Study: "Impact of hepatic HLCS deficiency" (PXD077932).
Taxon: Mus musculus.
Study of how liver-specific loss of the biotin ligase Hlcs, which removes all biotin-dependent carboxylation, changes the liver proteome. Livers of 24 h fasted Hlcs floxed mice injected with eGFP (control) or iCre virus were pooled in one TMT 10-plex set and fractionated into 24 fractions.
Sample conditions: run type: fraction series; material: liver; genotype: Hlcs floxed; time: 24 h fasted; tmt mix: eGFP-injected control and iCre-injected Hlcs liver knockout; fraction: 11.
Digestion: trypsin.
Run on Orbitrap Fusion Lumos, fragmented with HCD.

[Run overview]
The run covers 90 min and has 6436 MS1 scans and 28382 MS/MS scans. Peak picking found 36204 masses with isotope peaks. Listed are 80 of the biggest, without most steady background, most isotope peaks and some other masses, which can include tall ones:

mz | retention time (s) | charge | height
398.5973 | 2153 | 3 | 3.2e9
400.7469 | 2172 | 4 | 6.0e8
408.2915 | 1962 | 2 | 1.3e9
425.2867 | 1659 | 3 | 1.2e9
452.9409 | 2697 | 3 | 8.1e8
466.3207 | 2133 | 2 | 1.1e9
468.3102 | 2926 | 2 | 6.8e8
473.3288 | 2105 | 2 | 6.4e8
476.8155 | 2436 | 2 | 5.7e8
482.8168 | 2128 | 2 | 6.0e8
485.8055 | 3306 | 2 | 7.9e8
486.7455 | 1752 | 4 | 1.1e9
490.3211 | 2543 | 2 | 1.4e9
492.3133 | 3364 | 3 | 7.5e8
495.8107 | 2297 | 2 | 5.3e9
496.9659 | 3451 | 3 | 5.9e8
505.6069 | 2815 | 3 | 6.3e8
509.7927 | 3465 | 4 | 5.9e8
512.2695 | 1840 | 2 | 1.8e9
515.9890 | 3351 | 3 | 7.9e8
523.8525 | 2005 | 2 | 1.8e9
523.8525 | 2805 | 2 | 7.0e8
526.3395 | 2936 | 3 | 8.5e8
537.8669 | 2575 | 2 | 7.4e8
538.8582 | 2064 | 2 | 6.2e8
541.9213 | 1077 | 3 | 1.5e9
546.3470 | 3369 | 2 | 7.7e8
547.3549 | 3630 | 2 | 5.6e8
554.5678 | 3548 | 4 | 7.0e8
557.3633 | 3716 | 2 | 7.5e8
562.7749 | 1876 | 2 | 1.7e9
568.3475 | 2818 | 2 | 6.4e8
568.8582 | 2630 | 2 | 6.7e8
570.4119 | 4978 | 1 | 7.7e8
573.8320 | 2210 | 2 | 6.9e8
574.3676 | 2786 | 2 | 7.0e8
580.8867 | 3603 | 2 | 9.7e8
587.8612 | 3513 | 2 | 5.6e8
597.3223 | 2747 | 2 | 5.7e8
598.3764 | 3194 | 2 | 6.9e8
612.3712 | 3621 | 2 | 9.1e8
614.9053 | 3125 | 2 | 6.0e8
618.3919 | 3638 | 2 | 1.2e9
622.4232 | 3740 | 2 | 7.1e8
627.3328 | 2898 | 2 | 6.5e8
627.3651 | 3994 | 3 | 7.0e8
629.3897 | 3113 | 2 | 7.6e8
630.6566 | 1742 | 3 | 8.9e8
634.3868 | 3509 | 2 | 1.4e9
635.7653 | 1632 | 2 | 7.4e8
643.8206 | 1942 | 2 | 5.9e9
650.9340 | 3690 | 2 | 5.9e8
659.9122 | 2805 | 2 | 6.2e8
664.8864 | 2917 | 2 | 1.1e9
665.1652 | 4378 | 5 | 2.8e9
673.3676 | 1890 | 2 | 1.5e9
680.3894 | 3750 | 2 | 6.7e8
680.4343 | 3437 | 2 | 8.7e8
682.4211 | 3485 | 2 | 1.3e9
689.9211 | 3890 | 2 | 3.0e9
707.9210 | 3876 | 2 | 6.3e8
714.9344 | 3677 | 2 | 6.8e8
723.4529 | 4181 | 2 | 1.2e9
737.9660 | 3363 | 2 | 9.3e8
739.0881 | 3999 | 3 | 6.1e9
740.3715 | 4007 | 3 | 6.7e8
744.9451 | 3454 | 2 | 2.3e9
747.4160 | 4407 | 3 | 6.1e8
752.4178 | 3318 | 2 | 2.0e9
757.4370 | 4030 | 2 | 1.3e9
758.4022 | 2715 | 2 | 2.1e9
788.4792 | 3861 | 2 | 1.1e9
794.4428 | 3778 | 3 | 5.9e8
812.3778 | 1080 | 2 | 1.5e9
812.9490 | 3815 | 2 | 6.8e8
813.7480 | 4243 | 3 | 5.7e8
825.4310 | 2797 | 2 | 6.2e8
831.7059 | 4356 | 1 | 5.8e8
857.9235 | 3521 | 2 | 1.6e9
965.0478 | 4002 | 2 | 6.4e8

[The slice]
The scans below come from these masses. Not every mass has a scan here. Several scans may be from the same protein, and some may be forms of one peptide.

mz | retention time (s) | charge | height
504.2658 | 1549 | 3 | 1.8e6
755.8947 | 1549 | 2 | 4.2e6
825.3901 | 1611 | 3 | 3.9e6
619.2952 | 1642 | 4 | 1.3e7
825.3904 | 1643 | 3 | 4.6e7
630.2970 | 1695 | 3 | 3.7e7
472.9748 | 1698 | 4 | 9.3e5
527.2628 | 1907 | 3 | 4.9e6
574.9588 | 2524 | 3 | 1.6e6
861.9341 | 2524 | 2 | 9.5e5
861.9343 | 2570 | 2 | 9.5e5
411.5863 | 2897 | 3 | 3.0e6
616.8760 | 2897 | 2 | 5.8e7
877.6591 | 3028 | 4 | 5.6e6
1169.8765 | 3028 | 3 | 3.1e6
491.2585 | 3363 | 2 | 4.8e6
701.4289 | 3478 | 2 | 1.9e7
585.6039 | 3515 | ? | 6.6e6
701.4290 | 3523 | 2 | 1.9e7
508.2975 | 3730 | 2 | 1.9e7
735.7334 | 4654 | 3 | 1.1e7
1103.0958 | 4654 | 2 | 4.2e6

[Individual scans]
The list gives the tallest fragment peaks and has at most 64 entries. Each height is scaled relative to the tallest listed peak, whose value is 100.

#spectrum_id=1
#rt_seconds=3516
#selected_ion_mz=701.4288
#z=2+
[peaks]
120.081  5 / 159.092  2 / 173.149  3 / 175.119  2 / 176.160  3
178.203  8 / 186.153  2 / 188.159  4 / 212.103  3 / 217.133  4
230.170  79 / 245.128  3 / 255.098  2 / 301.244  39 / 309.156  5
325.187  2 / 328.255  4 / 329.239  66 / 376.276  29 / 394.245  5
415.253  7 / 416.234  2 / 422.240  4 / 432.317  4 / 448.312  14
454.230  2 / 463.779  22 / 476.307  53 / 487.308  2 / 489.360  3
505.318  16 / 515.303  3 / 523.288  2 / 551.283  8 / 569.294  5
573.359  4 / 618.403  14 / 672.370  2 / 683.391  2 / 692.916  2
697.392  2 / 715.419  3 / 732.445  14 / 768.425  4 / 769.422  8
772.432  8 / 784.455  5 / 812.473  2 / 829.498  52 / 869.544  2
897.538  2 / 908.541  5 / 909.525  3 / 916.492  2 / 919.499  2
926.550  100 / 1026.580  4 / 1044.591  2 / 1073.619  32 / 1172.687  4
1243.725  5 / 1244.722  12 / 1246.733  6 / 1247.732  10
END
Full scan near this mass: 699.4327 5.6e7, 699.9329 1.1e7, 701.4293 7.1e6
Top candidate: [TMT6plex]-VFPPNLEK[TMT6plex] - high, 99%
Explained peaks: 926.550 y6; 230.170 tag ion; 329.239 b1; 476.307 b2; 829.498 y5; 301.244 a1; 1073.619 y7; 376.276 y1; 463.779 y6++; 505.318 y2; 448.312 a2; 618.403 y3; 732.445 y4; 551.283 int. PPNLE; 415.253 y5++; 120.081 immonium F; 908.541 y6-H2O; 309.156 int. PPN; 784.455 b5; 422.240 int. PPNL; 217.133 int. FP-CO; 573.359 b3; 1026.580 b7; 212.103 int. PN; 715.419 y4-NH3; 909.525 y6-NH3; 245.128 int. FP; 897.538 b6; 812.473 y5-NH3; 454.230 int. PNLE; 325.187 int. PNL; 869.544 a6; 487.308 y2-H2O; 692.916 prec-NH3++

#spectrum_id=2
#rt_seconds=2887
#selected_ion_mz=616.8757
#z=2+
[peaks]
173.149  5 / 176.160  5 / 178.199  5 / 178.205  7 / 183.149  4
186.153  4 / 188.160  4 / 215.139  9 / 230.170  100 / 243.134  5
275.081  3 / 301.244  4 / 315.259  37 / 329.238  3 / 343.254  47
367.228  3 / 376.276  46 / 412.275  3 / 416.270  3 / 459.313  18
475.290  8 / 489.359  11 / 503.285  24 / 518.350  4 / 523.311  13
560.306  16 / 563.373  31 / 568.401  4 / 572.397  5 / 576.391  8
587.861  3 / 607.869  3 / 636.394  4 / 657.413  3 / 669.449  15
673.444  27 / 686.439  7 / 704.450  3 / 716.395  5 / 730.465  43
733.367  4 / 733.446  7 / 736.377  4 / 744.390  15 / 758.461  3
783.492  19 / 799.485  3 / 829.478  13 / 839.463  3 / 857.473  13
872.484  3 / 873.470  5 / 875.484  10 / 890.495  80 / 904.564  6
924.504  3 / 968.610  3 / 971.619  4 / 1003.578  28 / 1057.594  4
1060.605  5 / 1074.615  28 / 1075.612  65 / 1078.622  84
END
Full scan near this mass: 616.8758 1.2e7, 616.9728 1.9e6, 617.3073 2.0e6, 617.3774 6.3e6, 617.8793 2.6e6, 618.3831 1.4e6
Top candidate: [TMT6plex]-IC[Carbamidomethyl]GPSLK[TMT6plex] - high, 99%
Explained peaks: 230.170 tag ion; 890.495 y6; 343.254 b1; 376.276 y1; 730.465 y5; 315.259 a1; 673.444 y4; 503.285 b2; 560.306 b3; 744.390 b5; 829.478 a6; 857.473 b6; 489.359 y2; 475.290 a2; 576.391 y3; 873.470 y6-NH3; 716.395 a5; 872.484 y6-H2O; 607.869 prec-H2O++; 839.463 b6-H2O

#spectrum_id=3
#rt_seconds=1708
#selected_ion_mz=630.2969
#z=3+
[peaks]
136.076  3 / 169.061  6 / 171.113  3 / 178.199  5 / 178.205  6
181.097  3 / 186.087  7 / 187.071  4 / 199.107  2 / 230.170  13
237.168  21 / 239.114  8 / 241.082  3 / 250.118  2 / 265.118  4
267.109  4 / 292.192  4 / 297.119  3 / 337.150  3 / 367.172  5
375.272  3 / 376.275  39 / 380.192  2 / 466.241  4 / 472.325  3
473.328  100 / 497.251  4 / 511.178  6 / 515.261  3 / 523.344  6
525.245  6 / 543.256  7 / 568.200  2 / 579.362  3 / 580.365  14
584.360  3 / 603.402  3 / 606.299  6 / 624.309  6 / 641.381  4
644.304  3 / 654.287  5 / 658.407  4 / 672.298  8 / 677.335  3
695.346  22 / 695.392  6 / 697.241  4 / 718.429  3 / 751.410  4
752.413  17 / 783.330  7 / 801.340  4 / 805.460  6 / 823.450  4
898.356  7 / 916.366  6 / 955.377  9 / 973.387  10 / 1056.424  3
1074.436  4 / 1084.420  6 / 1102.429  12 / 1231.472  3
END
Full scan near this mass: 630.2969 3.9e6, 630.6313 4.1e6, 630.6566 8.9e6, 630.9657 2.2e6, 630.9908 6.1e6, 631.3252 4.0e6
Top candidate: EYLHEEDGEEGQPK[TMT6plex] - high, 99%
Explained peaks: 473.328 y2; 376.275 y1; 237.168 y2++; 230.170 tag ion; 1102.429 b9; 973.387 b8; 955.377 b8-H2O; 239.114 int. HE-CO; 672.298 b5; 898.356 b7-H2O; 783.330 b6-H2O; 186.087 int. GQ; 543.256 b4; 1084.420 b9-H2O; 525.245 b4-H2O; 169.061 int. GE-H2O; 511.178 int. HEED; 916.366 b7; 654.287 b5-H2O; 641.381 y4-NH3; 265.118 a2; 187.071 int. GE; 267.109 int. HE; 658.407 y4; 801.340 b6; 1074.436 a9; 584.360 y3-NH3; 515.261 a4; 1231.472 b10; 644.304 a5; 136.076 immonium Y; 380.192 int. LHE

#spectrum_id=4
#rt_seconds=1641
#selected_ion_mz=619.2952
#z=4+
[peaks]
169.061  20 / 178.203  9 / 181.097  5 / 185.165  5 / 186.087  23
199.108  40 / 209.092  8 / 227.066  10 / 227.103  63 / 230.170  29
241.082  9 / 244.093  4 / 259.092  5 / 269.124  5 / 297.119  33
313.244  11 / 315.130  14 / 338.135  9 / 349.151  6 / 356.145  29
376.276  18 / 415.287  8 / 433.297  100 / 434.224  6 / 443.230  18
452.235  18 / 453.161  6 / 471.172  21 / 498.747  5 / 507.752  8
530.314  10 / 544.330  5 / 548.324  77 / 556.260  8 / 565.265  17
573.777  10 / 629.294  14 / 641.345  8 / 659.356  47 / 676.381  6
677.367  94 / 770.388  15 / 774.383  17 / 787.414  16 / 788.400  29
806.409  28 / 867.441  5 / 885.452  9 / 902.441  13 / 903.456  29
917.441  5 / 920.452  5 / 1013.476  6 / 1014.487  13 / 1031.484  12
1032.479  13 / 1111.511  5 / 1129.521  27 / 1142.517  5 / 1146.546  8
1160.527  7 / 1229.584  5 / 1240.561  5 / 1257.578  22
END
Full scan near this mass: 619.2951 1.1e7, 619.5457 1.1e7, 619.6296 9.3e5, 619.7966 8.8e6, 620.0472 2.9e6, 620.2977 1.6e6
Top candidate: EGQPEEDGK[TMT6plex]EDQPEEDGK[TMT6plex] - fairly high, 90%
Explained peaks: 433.297 y2; 677.367 y4; 548.324 y3; 227.103 int. PE; 659.356 y4-H2O; 199.108 int. PE-CO; 297.119 b3-H2O; 230.170 tag ion; 356.145 int. PEE; 788.400 y5-H2O; 903.456 y6; 806.409 y5; 1129.521 y8-NH3; 186.087 int. GQ; 1257.578 y9-H2O; 471.172 int. PEED; 169.061 b2-H2O; 376.276 y1; 443.230 y6-H2O++; 452.235 y6++; 565.265 y8-NH3++; 629.294 y9-H2O++; 315.130 b3; 1014.487 y7-NH3; 530.314 y3-H2O; 573.777 y8++; 338.135 int. PEE-H2O; 885.452 y6-H2O; 241.082 int. EE-H2O; 415.287 y2-H2O; 1146.546 y8; 209.092 int. PE-H2O; 507.752 y7-NH3++; 544.330 int. GK[TMT6plex]E; 259.092 int. EE; 244.093 int. DQ

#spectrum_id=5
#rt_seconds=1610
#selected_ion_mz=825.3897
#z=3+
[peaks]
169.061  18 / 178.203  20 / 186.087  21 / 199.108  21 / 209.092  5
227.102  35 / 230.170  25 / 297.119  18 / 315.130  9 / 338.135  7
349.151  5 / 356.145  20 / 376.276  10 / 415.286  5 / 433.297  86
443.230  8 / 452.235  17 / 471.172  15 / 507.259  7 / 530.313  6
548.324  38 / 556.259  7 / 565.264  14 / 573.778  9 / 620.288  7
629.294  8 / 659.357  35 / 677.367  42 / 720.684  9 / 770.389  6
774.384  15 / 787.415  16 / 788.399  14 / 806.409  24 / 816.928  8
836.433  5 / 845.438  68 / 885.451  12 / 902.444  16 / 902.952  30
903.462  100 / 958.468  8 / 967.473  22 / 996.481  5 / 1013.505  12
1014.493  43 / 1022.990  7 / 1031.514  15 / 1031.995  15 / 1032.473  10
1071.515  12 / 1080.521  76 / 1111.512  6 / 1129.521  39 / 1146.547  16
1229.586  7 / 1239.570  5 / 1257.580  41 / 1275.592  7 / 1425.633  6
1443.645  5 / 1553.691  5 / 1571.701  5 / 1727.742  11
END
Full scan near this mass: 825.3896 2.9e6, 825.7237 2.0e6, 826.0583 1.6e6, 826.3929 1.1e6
Same neutral mass as scan 4, at another charge. The peaks in common include that scan's y2, y3, y4, y5, y6, y6++, y8 and y8++.
Top candidate: EGQPEEDGK[TMT6plex]EDQPEEDGK[TMT6plex] - high, 99%
Explained peaks: 903.462 y6; 433.297 y2; 1080.521 y15++; 845.438 y11++; 1014.493 y7-NH3; 677.367 y4; 1257.580 y9-H2O; 1129.521 y8-NH3; 548.324 y3; 227.102 int. PE; 659.357 y4-H2O; 902.952 y12++; 230.170 tag ion; 806.409 y5; 967.473 y13++; 186.087 int. GQ; 199.108 int. PE-CO; 356.145 int. PEE; 297.119 b3-H2O; 169.061 b2-H2O; 452.235 y6++; 1146.547 y8; 471.172 int. PEED; 1031.514 y7; 1031.995 y14++; 565.264 y8-NH3++; 788.399 y5-H2O; 885.451 y6-H2O; 1013.505 y7-H2O; 1071.515 y15-H2O++; 376.276 y1; 315.130 b3; 573.778 y8++; 720.684 y15+++; 443.230 y6-H2O++; 629.294 y9-H2O++; 816.928 y10++; 958.468 y13-H2O++; 1275.592 y9; 338.135 int. PEE-H2O; 1022.990 y14-H2O++; 507.259 y7-H2O++; 1425.633 b11-H2O; 530.313 y3-H2O; 415.286 y2-H2O; 209.092 int. PE-H2O; 1443.645 b11; 836.433 y11-H2O++; 1553.691 b12-H2O; 1571.701 b12

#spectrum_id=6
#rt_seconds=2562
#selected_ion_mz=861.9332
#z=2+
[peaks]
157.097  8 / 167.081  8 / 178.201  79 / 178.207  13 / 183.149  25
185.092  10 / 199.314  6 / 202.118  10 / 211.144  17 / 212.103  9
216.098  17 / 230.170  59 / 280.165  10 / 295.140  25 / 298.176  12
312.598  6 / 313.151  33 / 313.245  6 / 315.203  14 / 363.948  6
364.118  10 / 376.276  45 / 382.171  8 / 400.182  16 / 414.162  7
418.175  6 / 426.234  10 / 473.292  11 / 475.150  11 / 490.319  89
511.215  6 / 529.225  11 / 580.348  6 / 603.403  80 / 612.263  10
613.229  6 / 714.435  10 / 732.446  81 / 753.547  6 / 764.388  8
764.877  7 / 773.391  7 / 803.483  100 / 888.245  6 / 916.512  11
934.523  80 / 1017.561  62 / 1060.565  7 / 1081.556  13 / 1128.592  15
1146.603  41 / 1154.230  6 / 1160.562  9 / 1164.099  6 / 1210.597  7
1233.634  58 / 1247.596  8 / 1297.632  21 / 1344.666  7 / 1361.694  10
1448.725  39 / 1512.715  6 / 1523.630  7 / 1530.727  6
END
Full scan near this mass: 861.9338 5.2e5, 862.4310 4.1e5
Top candidate: LPSQSEM[Oxidation]MAEINK[TMT6plex] - high, 99%
Explained peaks: 803.483 y5; 490.319 y2; 732.446 y4; 934.523 y6; 603.403 y3; 1017.561 y7-CH4SO; 230.170 tag ion; 1233.634 y9-CH4SO; 376.276 y1; 1146.603 y8-CH4SO; 1448.725 y11-CH4SO; 313.151 int. PSQ; 295.140 int. PSQ-H2O; 183.149 a2; 1297.632 y9; 211.144 b2; 216.098 int. SQ; 400.182 int. PSQS; 1081.556 y7; 298.176 b3; 916.512 y6-H2O; 473.292 y2-NH3; 529.225 int. PSQSE; 185.092 int. PS; 1361.694 y10-CH4SO; 714.435 y4-H2O; 426.234 b4; 364.118 int. SEM[Oxidation]; 280.165 b3-H2O; 157.097 int. PS-CO; 167.081 int. PS-H2O; 1210.597 y8; 1512.715 y11

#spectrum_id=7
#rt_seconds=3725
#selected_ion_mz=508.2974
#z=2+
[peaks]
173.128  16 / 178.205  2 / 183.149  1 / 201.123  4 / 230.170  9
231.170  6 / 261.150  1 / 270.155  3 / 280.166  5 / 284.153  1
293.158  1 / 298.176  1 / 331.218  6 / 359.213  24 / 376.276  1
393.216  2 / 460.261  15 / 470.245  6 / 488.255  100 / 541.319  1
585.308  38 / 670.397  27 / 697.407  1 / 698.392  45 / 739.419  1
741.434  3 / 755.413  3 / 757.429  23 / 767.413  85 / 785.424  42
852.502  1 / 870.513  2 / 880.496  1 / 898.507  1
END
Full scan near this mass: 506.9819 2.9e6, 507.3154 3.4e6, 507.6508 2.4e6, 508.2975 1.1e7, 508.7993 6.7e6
Top candidate: [TMT6plex]-EEPLSIV - high, 99%
Explained peaks: 488.255 b2; 767.413 b5-H2O; 698.392 b4; 785.424 b5; 585.308 b3; 670.397 a4; 359.213 b1; 757.429 a5; 173.128 int. LS-CO; 460.261 a2; 230.170 tag ion; 331.218 a1; 231.170 y2; 470.245 b2-H2O; 280.166 int. PLS-H2O; 201.123 int. LS; 870.513 a6; 880.496 b6-H2O; 298.176 int. PLS; 898.507 b6

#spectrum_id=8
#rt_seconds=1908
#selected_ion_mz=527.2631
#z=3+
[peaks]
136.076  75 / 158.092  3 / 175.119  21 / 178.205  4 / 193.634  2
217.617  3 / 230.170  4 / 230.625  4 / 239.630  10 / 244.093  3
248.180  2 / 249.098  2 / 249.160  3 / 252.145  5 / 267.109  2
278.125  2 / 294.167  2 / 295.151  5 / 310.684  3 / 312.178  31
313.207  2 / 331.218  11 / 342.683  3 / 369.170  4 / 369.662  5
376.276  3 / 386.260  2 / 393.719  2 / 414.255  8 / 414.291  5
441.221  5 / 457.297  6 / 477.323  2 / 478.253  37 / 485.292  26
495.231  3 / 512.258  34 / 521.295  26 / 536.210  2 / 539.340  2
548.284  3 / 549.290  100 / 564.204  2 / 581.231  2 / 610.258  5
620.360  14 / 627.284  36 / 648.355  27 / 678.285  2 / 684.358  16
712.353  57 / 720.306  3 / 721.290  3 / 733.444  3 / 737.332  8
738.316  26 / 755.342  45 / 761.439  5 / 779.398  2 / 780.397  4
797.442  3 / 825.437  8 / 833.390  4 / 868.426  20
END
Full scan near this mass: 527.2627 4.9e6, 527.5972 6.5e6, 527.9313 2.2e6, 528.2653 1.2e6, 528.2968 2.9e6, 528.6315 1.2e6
Top candidate: [TMT6plex]-TM[Oxidation]AYIQDAEHR - high, 99%
Explained peaks: 549.290 b3; 136.076 immonium Y; 712.353 b4; 755.342 y6; 478.253 b2; 627.284 y5; 512.258 y4; 312.178 y2; 648.355 b4-CH4SO; 521.295 a3; 485.292 b3-CH4SO; 738.316 y6-NH3; 175.119 y1; 868.426 y7; 684.358 a4; 331.218 b1; 825.437 b5; 737.332 y6-H2O; 414.255 b2-CH4SO; 610.258 y5-NH3; 295.151 y2-NH3; 441.221 y3; 369.662 y6-NH3++; 761.439 b5-CH4SO; 230.170 tag ion; 369.170 y6-H2O++; 797.442 a5; 158.092 y1-NH3; 495.231 y4-NH3; 244.093 int. QD; 249.098 int. EH-H2O; 267.109 int. EH; 294.167 y2-H2O

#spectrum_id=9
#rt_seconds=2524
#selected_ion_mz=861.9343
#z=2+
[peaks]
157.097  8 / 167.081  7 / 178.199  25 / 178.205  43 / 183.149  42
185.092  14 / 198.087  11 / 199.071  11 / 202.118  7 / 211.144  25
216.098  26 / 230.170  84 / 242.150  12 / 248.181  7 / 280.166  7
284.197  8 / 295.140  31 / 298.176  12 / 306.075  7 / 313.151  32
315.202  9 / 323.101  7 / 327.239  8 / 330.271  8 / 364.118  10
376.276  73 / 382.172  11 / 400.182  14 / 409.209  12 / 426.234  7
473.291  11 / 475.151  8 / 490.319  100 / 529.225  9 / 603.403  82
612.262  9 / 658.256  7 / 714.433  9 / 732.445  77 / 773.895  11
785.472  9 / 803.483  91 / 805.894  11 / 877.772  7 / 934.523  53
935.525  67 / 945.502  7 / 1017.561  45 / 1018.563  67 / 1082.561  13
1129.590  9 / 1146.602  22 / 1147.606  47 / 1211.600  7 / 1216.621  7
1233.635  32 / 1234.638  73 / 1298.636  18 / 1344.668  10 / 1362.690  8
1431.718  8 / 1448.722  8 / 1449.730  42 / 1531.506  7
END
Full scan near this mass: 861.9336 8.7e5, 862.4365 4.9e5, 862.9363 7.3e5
The same precursor as scan 6. Shared peaks include scan 6's b3, b4, y1, y2, y3, y4, y5 and y6.
Top candidate: LPSQSEM[Oxidation]MAEINK[TMT6plex] - high, 99%
Explained peaks: 490.319 y2; 803.483 y5; 230.170 tag ion; 603.403 y3; 732.445 y4; 376.276 y1; 934.523 y6; 1017.561 y7-CH4SO; 183.149 a2; 313.151 int. PSQ; 1233.635 y9-CH4SO; 295.140 int. PSQ-H2O; 211.144 b2; 1146.602 y8-CH4SO; 400.182 int. PSQS; 298.176 b3; 409.209 b4-NH3; 473.291 y2-NH3; 364.118 int. SEM[Oxidation]; 714.433 y4-H2O; 529.225 int. PSQSE; 785.472 y5-H2O; 1448.722 y11-CH4SO; 280.166 b3-H2O; 426.234 b4

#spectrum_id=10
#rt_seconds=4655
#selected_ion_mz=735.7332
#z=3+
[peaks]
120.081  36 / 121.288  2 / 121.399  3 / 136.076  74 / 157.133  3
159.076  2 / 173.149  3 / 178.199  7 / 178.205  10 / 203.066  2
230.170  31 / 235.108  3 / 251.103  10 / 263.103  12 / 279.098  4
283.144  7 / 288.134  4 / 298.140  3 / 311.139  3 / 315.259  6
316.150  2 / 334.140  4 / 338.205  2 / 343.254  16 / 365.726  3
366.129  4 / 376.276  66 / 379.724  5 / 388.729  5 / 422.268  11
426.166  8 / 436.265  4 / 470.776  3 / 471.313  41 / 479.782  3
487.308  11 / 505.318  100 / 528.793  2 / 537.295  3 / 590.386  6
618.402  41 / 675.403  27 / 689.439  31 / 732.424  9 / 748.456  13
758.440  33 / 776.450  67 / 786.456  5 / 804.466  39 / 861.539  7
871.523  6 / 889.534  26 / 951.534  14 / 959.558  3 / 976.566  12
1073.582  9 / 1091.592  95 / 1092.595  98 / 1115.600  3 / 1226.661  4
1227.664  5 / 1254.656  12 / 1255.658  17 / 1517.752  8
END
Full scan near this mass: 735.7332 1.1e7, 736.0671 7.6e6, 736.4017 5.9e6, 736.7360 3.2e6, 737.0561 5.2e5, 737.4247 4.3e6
Top candidate: [TMT6plex]-IQFGTLSDYFDALEK[TMT6plex] - high, 99%
Explained peaks: 505.318 y2; 1092.595 b8 M+1; 1091.592 b8; 136.076 immonium Y; 776.450 b5; 376.276 y1; 618.402 y3; 471.313 b2; 804.466 y5; 120.081 immonium F; 758.440 b5-H2O; 230.170 tag ion; 689.439 y4; 675.403 b4; 889.534 b6; 1255.658 b9 M+1; 343.254 b1; 951.534 y6; 748.456 a5; 263.103 int. FD; 976.566 b7; 1254.656 b9; 487.308 y2-H2O; 251.103 int. DY-CO; 1073.582 b8-H2O; 426.166 int. DYF; 283.144 int. YF-CO; 861.539 a6; 871.523 b6-H2O; 315.259 a1; 590.386 a3; 1227.664 a9 M+1; 786.456 y5-H2O; 279.098 int. DY; 334.140 int. FDA; 1226.661 a9; 366.129 int. SDY; 235.108 int. FD-CO; 311.139 int. YF; 298.140 int. LSD-H2O; 203.066 int. SD; 159.076 int. GT; 316.150 int. LSD

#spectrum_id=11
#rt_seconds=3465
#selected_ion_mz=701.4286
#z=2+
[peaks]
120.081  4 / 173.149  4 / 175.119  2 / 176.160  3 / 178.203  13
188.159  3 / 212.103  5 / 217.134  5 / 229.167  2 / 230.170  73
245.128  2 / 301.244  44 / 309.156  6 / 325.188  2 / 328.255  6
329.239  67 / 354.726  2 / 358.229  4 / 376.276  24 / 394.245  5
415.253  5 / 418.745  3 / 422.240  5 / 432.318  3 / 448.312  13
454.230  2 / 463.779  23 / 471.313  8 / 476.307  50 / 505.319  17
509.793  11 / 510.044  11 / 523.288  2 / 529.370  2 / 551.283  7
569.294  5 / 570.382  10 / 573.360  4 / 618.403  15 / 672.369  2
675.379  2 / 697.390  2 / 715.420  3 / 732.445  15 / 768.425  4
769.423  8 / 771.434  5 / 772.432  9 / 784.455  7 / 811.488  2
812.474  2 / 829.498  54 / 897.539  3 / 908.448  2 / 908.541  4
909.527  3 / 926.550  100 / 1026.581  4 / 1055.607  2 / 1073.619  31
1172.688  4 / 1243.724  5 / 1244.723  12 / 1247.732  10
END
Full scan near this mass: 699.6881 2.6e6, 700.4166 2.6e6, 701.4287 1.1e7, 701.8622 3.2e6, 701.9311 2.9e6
The same precursor as scan 1. Recurring here: that scan's y2, y3, y4, y5, y5++, y6, y6++ and y7.
Top candidate: [TMT6plex]-VFPPNLEK[TMT6plex] - high, 99%
Explained peaks: 926.550 y6; 230.170 tag ion; 329.239 b1; 829.498 y5; 476.307 b2; 301.244 a1; 1073.619 y7; 376.276 y1; 463.779 y6++; 505.319 y2; 732.445 y4; 618.403 y3; 448.312 a2; 551.283 int. PPNLE; 784.455 b5; 309.156 int. PPN; 415.253 y5++; 212.103 int. PN; 422.240 int. PPNL; 217.134 int. FP-CO; 573.360 b3; 120.081 immonium F; 908.541 y6-H2O; 1026.581 b7; 715.420 y4-NH3; 897.539 b6; 909.527 y6-NH3; 325.188 int. PNL; 245.128 int. FP; 811.488 y5-H2O; 812.474 y5-NH3; 1055.607 y7-H2O; 454.230 int. PNLE

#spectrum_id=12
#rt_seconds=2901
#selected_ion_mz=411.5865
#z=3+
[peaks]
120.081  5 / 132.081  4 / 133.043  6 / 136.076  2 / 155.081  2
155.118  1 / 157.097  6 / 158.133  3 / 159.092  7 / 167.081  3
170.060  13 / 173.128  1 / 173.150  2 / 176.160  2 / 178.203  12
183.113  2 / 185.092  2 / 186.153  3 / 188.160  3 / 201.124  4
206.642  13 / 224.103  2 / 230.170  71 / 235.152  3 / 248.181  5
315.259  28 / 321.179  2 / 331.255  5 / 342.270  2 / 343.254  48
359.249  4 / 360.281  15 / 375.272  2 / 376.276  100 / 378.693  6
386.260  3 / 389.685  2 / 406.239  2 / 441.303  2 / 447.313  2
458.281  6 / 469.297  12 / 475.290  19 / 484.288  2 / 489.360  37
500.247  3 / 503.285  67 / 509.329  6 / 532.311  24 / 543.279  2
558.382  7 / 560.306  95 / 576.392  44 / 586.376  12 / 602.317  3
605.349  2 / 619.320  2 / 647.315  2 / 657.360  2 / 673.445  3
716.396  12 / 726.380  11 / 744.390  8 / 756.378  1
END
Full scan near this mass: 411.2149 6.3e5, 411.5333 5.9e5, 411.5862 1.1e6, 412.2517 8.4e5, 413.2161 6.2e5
The same neutral mass as scan 2, at another charge and at about the same time. The peaks in common include scan 2's b1, b2, b3, b5, y1, y2, y3 and y4.
Top candidate: [TMT6plex]-IC[Carbamidomethyl]GPSLK[TMT6plex] - high, 99%
Explained peaks: 376.276 y1; 560.306 b3; 230.170 tag ion; 503.285 b2; 343.254 b1; 576.392 y3; 489.360 y2; 315.259 a1; 532.311 a3; 475.290 a2; 716.396 a5; 726.380 b5-H2O; 744.390 b5; 558.382 y3-H2O; 157.097 int. PS-CO; 133.043 immonium C(cam); 201.124 int. SL; 359.249 y1-NH3; 673.445 y4; 167.081 int. PS-H2O; 657.360 b4; 185.092 int. PS; 155.081 int. GP; 183.113 int. SL-H2O; 173.128 int. SL-CO

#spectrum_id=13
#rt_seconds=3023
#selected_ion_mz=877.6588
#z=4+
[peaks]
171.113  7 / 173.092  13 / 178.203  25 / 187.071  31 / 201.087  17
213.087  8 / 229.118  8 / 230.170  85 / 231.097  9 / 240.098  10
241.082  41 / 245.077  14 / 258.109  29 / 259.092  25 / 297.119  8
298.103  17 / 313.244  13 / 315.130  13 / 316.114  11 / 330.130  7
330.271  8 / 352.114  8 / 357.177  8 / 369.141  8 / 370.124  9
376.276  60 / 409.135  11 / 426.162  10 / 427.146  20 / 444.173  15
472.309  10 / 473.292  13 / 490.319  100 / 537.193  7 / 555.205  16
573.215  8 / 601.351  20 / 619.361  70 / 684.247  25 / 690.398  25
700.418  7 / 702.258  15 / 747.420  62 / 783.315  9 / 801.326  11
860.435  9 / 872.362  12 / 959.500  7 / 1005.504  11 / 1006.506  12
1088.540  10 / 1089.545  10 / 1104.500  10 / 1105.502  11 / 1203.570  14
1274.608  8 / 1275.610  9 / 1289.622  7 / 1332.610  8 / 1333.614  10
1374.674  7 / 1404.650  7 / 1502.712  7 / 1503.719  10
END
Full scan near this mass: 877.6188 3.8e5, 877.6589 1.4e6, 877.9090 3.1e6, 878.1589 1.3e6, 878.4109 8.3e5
Top candidate: EEGEQEVAVDEGSDENK[TMT6plex]VEAEEEGAENK[TMT6plex] - fairly high, 90%
Explained peaks: 490.319 y2; 230.170 tag ion; 619.361 y3; 747.420 y5; 376.276 y1; 241.082 b2-H2O; 187.071 int. EG; 258.109 int. EQ; 690.398 y4; 259.092 b2; 684.247 b6-H2O; 427.146 b4-H2O; 601.351 y3-H2O; 298.103 b3-H2O; 201.087 int. EA; 555.205 b5-H2O; 702.258 b6; 444.173 int. EGEQ; 245.077 int. DE; 315.130 int. GEQ; 473.292 y2-NH3; 173.092 int. EA-CO; 872.362 b8; 1006.506 y7 M+1; 1005.504 y7; 801.326 b7; 316.114 b3; 240.098 int. EQ-H2O; 472.309 y2-H2O; 783.315 b7-H2O; 231.097 a2; 297.119 int. GEQ-H2O; 573.215 b5; 229.118 int. EV; 357.177 int. QEV; 700.418 int. ENK[TMT6plex]V; 171.113 int. VA; 330.130 int. EAE

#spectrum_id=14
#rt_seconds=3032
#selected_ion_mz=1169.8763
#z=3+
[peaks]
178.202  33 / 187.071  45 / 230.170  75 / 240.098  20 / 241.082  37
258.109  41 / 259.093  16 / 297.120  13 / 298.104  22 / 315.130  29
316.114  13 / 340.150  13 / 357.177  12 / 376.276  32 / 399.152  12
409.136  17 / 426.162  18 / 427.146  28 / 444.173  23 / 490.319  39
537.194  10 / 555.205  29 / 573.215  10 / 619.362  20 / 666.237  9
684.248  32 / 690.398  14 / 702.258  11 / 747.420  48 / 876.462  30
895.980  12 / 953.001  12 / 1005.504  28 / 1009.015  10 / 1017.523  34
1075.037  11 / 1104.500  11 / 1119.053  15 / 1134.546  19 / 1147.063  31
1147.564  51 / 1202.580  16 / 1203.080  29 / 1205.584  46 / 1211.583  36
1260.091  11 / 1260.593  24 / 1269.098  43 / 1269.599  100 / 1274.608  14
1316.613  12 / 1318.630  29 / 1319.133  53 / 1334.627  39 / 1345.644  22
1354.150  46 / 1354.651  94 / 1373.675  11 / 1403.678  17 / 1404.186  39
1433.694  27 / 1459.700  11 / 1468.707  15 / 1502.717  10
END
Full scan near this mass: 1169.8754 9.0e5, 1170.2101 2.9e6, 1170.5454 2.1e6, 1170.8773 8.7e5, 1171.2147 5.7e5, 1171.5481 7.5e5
Same neutral mass as scan 13, at another charge and at about the same time. Shared peaks include that scan's b5, b6, y1, y2, y3, y4, y5 and y7.
Top candidate: EEGEQEVAVDEGSDENK[TMT6plex]VEAEEEGAENK[TMT6plex] - high, 98%
Explained peaks: 1269.599 y19++ M+1; 1354.651 y21++ M+1; 230.170 tag ion; 1319.133 y20++ M+1; 1147.564 y17++ M+1; 747.420 y5; 1205.584 y9; 1354.150 y21++; 187.071 int. EG; 1269.098 y19++; 258.109 int. EQ; 1334.627 y10; 490.319 y2; 1404.186 y22++ M+1; 241.082 b2-H2O; 1211.583 y18++; 1017.523 y14++; 376.276 y1; 684.248 b6-H2O; 1147.063 y17++; 876.462 y6; 1318.630 y20++; 315.130 int. GEQ; 1203.080 y18-NH3++; 555.205 b5-H2O; 427.146 b4-H2O; 1005.504 y7; 1433.694 y11; 1260.593 y19-NH3++; 444.173 int. EGEQ; 298.104 b3-H2O; 1345.644 y21-NH3++; 240.098 int. EQ-H2O; 619.362 y3; 1134.546 y8; 1403.678 y22++; 1202.580 y18-H2O++; 259.093 b2; 690.398 y4; 316.114 b3; 297.120 int. GEQ-H2O; 895.980 y12++; 357.177 int. QEV; 953.001 y13++; 1316.613 y10-H2O; 1459.700 y23-NH3++; 702.258 b6; 1075.037 y15++; 1260.091 y19-H2O++; 1009.015 y14-NH3++; 573.215 b5

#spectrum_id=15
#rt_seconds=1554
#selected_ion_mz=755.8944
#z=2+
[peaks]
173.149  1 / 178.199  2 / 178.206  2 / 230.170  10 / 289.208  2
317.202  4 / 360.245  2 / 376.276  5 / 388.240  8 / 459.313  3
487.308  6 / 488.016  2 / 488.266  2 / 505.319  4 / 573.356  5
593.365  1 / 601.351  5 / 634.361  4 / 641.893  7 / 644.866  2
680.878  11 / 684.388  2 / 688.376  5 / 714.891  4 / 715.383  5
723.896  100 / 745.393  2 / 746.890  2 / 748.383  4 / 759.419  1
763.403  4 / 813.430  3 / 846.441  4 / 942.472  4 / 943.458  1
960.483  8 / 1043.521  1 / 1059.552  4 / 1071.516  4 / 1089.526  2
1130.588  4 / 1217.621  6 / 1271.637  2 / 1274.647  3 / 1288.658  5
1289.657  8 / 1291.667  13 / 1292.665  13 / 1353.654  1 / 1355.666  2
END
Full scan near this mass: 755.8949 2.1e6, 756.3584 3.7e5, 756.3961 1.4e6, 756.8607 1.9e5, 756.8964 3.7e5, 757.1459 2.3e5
Top candidate: [TMT6plex]-SAVNM[Oxidation]EEEK[TMT6plex] - high, 99%
Explained peaks: 723.896 prec-CH4SO++; 230.170 tag ion; 388.240 b2; 960.483 y6-CH4SO; 487.308 b3; 376.276 y1; 573.356 a4; 601.351 b4; 317.202 b1; 505.319 y2; 748.383 b5; 1059.552 y7-CH4SO; 1071.516 b8-CH4SO; 942.472 b7-CH4SO; 846.441 y5-CH4SO; 1130.588 y8-CH4SO; 763.403 y4; 634.361 y3; 813.430 b6-CH4SO; 459.313 a3; 360.245 a2; 746.890 prec-H2O++; 745.393 y4-H2O; 289.208 a1; 684.388 b5-CH4SO

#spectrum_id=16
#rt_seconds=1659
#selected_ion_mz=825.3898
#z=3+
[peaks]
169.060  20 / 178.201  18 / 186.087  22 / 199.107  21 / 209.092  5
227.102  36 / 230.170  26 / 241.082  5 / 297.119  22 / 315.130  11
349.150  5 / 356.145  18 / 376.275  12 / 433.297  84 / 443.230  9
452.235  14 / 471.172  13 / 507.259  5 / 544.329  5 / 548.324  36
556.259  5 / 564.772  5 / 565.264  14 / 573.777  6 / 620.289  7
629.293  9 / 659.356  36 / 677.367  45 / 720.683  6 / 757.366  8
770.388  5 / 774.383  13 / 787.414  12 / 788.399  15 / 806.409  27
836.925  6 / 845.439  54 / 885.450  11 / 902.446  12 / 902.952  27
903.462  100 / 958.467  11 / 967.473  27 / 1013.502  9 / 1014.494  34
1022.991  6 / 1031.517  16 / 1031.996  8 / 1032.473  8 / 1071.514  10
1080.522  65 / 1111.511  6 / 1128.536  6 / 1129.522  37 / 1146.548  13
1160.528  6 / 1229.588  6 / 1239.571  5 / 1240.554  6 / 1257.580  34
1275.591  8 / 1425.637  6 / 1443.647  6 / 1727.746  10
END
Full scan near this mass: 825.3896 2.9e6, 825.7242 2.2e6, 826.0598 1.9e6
The same precursor as scan 5. Shared peaks include that scan's y8++, y9, y11++, y12++, y13++, y14++, y15++ and y15+++.
Top candidate: EGQPEEDGK[TMT6plex]EDQPEEDGK[TMT6plex] - high, 99%
Explained peaks: 903.462 y6; 433.297 y2; 1080.522 y15++; 845.439 y11++; 677.367 y4; 1129.522 y8-NH3; 227.102 int. PE; 659.356 y4-H2O; 548.324 y3; 1257.580 y9-H2O; 1014.494 y7-NH3; 806.409 y5; 967.473 y13++; 902.952 y12++; 230.170 tag ion; 186.087 int. GQ; 297.119 b3-H2O; 199.107 int. PE-CO; 169.060 b2-H2O; 356.145 int. PEE; 1031.517 y7; 788.399 y5-H2O; 452.235 y6++; 565.264 y8-NH3++; 471.172 int. PEED; 1146.548 y8; 376.275 y1; 958.467 y13-H2O++; 885.450 y6-H2O; 315.130 b3; 1071.514 y15-H2O++; 1013.502 y7-H2O; 443.230 y6-H2O++; 629.293 y9-H2O++; 1275.591 y9; 1031.996 y14++; 573.777 y8++; 1022.991 y14-H2O++; 836.925 y11-NH3++; 720.683 y15+++; 1443.647 b11; 1425.637 b11-H2O; 1128.536 y8-H2O; 209.092 int. PE-H2O; 507.259 y7-H2O++; 564.772 y8-H2O++; 544.329 int. GK[TMT6plex]E

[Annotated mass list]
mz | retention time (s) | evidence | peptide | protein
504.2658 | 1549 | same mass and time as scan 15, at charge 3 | [TMT6plex]-SAVNM[Oxidation]EEEK[TMT6plex] | Man2a1
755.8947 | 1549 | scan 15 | [TMT6plex]-SAVNM[Oxidation]EEEK[TMT6plex] | Man2a1
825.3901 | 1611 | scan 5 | EGQPEEDGK[TMT6plex]EDQPEEDGK[TMT6plex] | Hmgn5
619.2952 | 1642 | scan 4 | EGQPEEDGK[TMT6plex]EDQPEEDGK[TMT6plex] | Hmgn5
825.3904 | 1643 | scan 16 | EGQPEEDGK[TMT6plex]EDQPEEDGK[TMT6plex] | Hmgn5
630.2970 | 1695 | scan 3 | EYLHEEDGEEGQPK[TMT6plex] | Hmgn5
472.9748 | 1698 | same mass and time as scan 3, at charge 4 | EYLHEEDGEEGQPK[TMT6plex] | Hmgn5
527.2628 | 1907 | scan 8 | [TMT6plex]-TM[Oxidation]AYIQDAEHR | Man2a1
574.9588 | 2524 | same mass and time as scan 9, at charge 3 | LPSQSEM[Oxidation]MAEINK[TMT6plex] | Fmo5
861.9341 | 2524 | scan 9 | LPSQSEM[Oxidation]MAEINK[TMT6plex] | Fmo5
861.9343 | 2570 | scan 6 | LPSQSEM[Oxidation]MAEINK[TMT6plex] | Fmo5
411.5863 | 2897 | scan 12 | [TMT6plex]-IC[Carbamidomethyl]GPSLK[TMT6plex] | Fmo5
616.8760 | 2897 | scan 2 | [TMT6plex]-IC[Carbamidomethyl]GPSLK[TMT6plex] | Fmo5
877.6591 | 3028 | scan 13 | EEGEQEVAVDEGSDENK[TMT6plex]VEAEEEGAENK[TMT6plex] | Hmgn5
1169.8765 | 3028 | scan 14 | EEGEQEVAVDEGSDENK[TMT6plex]VEAEEEGAENK[TMT6plex] | Hmgn5
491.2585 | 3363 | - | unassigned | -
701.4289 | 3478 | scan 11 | [TMT6plex]-VFPPNLEK[TMT6plex] | Fmo5
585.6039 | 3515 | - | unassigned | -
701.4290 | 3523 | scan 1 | [TMT6plex]-VFPPNLEK[TMT6plex] | Fmo5
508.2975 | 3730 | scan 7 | [TMT6plex]-EEPLSIV | Hmgn5
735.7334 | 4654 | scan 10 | [TMT6plex]-IQFGTLSDYFDALEK[TMT6plex] | Man2a1
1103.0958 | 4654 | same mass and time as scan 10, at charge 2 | [TMT6plex]-IQFGTLSDYFDALEK[TMT6plex] | Man2a1

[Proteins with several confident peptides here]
- Scans 1, 2, 6, 9, 11 and 12: 3 peptides of Flavin-containing monooxygenase 5 (Fmo5, P97872). These scans cover residues 247-253, 356-363 and 399-411 of its 533 residues.
- Scans 3, 4, 5, 7, 13, 14 and 16: 4 peptides of High mobility group nucleosome-binding domain-containing protein 5 (Hmgn5, Q9JL35). These scans cover residues 291-304, 309-326, 364-391 and 400-406 of its 406 residues.
- Scans 8, 10 and 15: 3 peptides of Alpha-mannosidase 2 (Man2a1, P27046). These scans cover residues 458-472, 922-932 and 989-997 of its 1150 residues.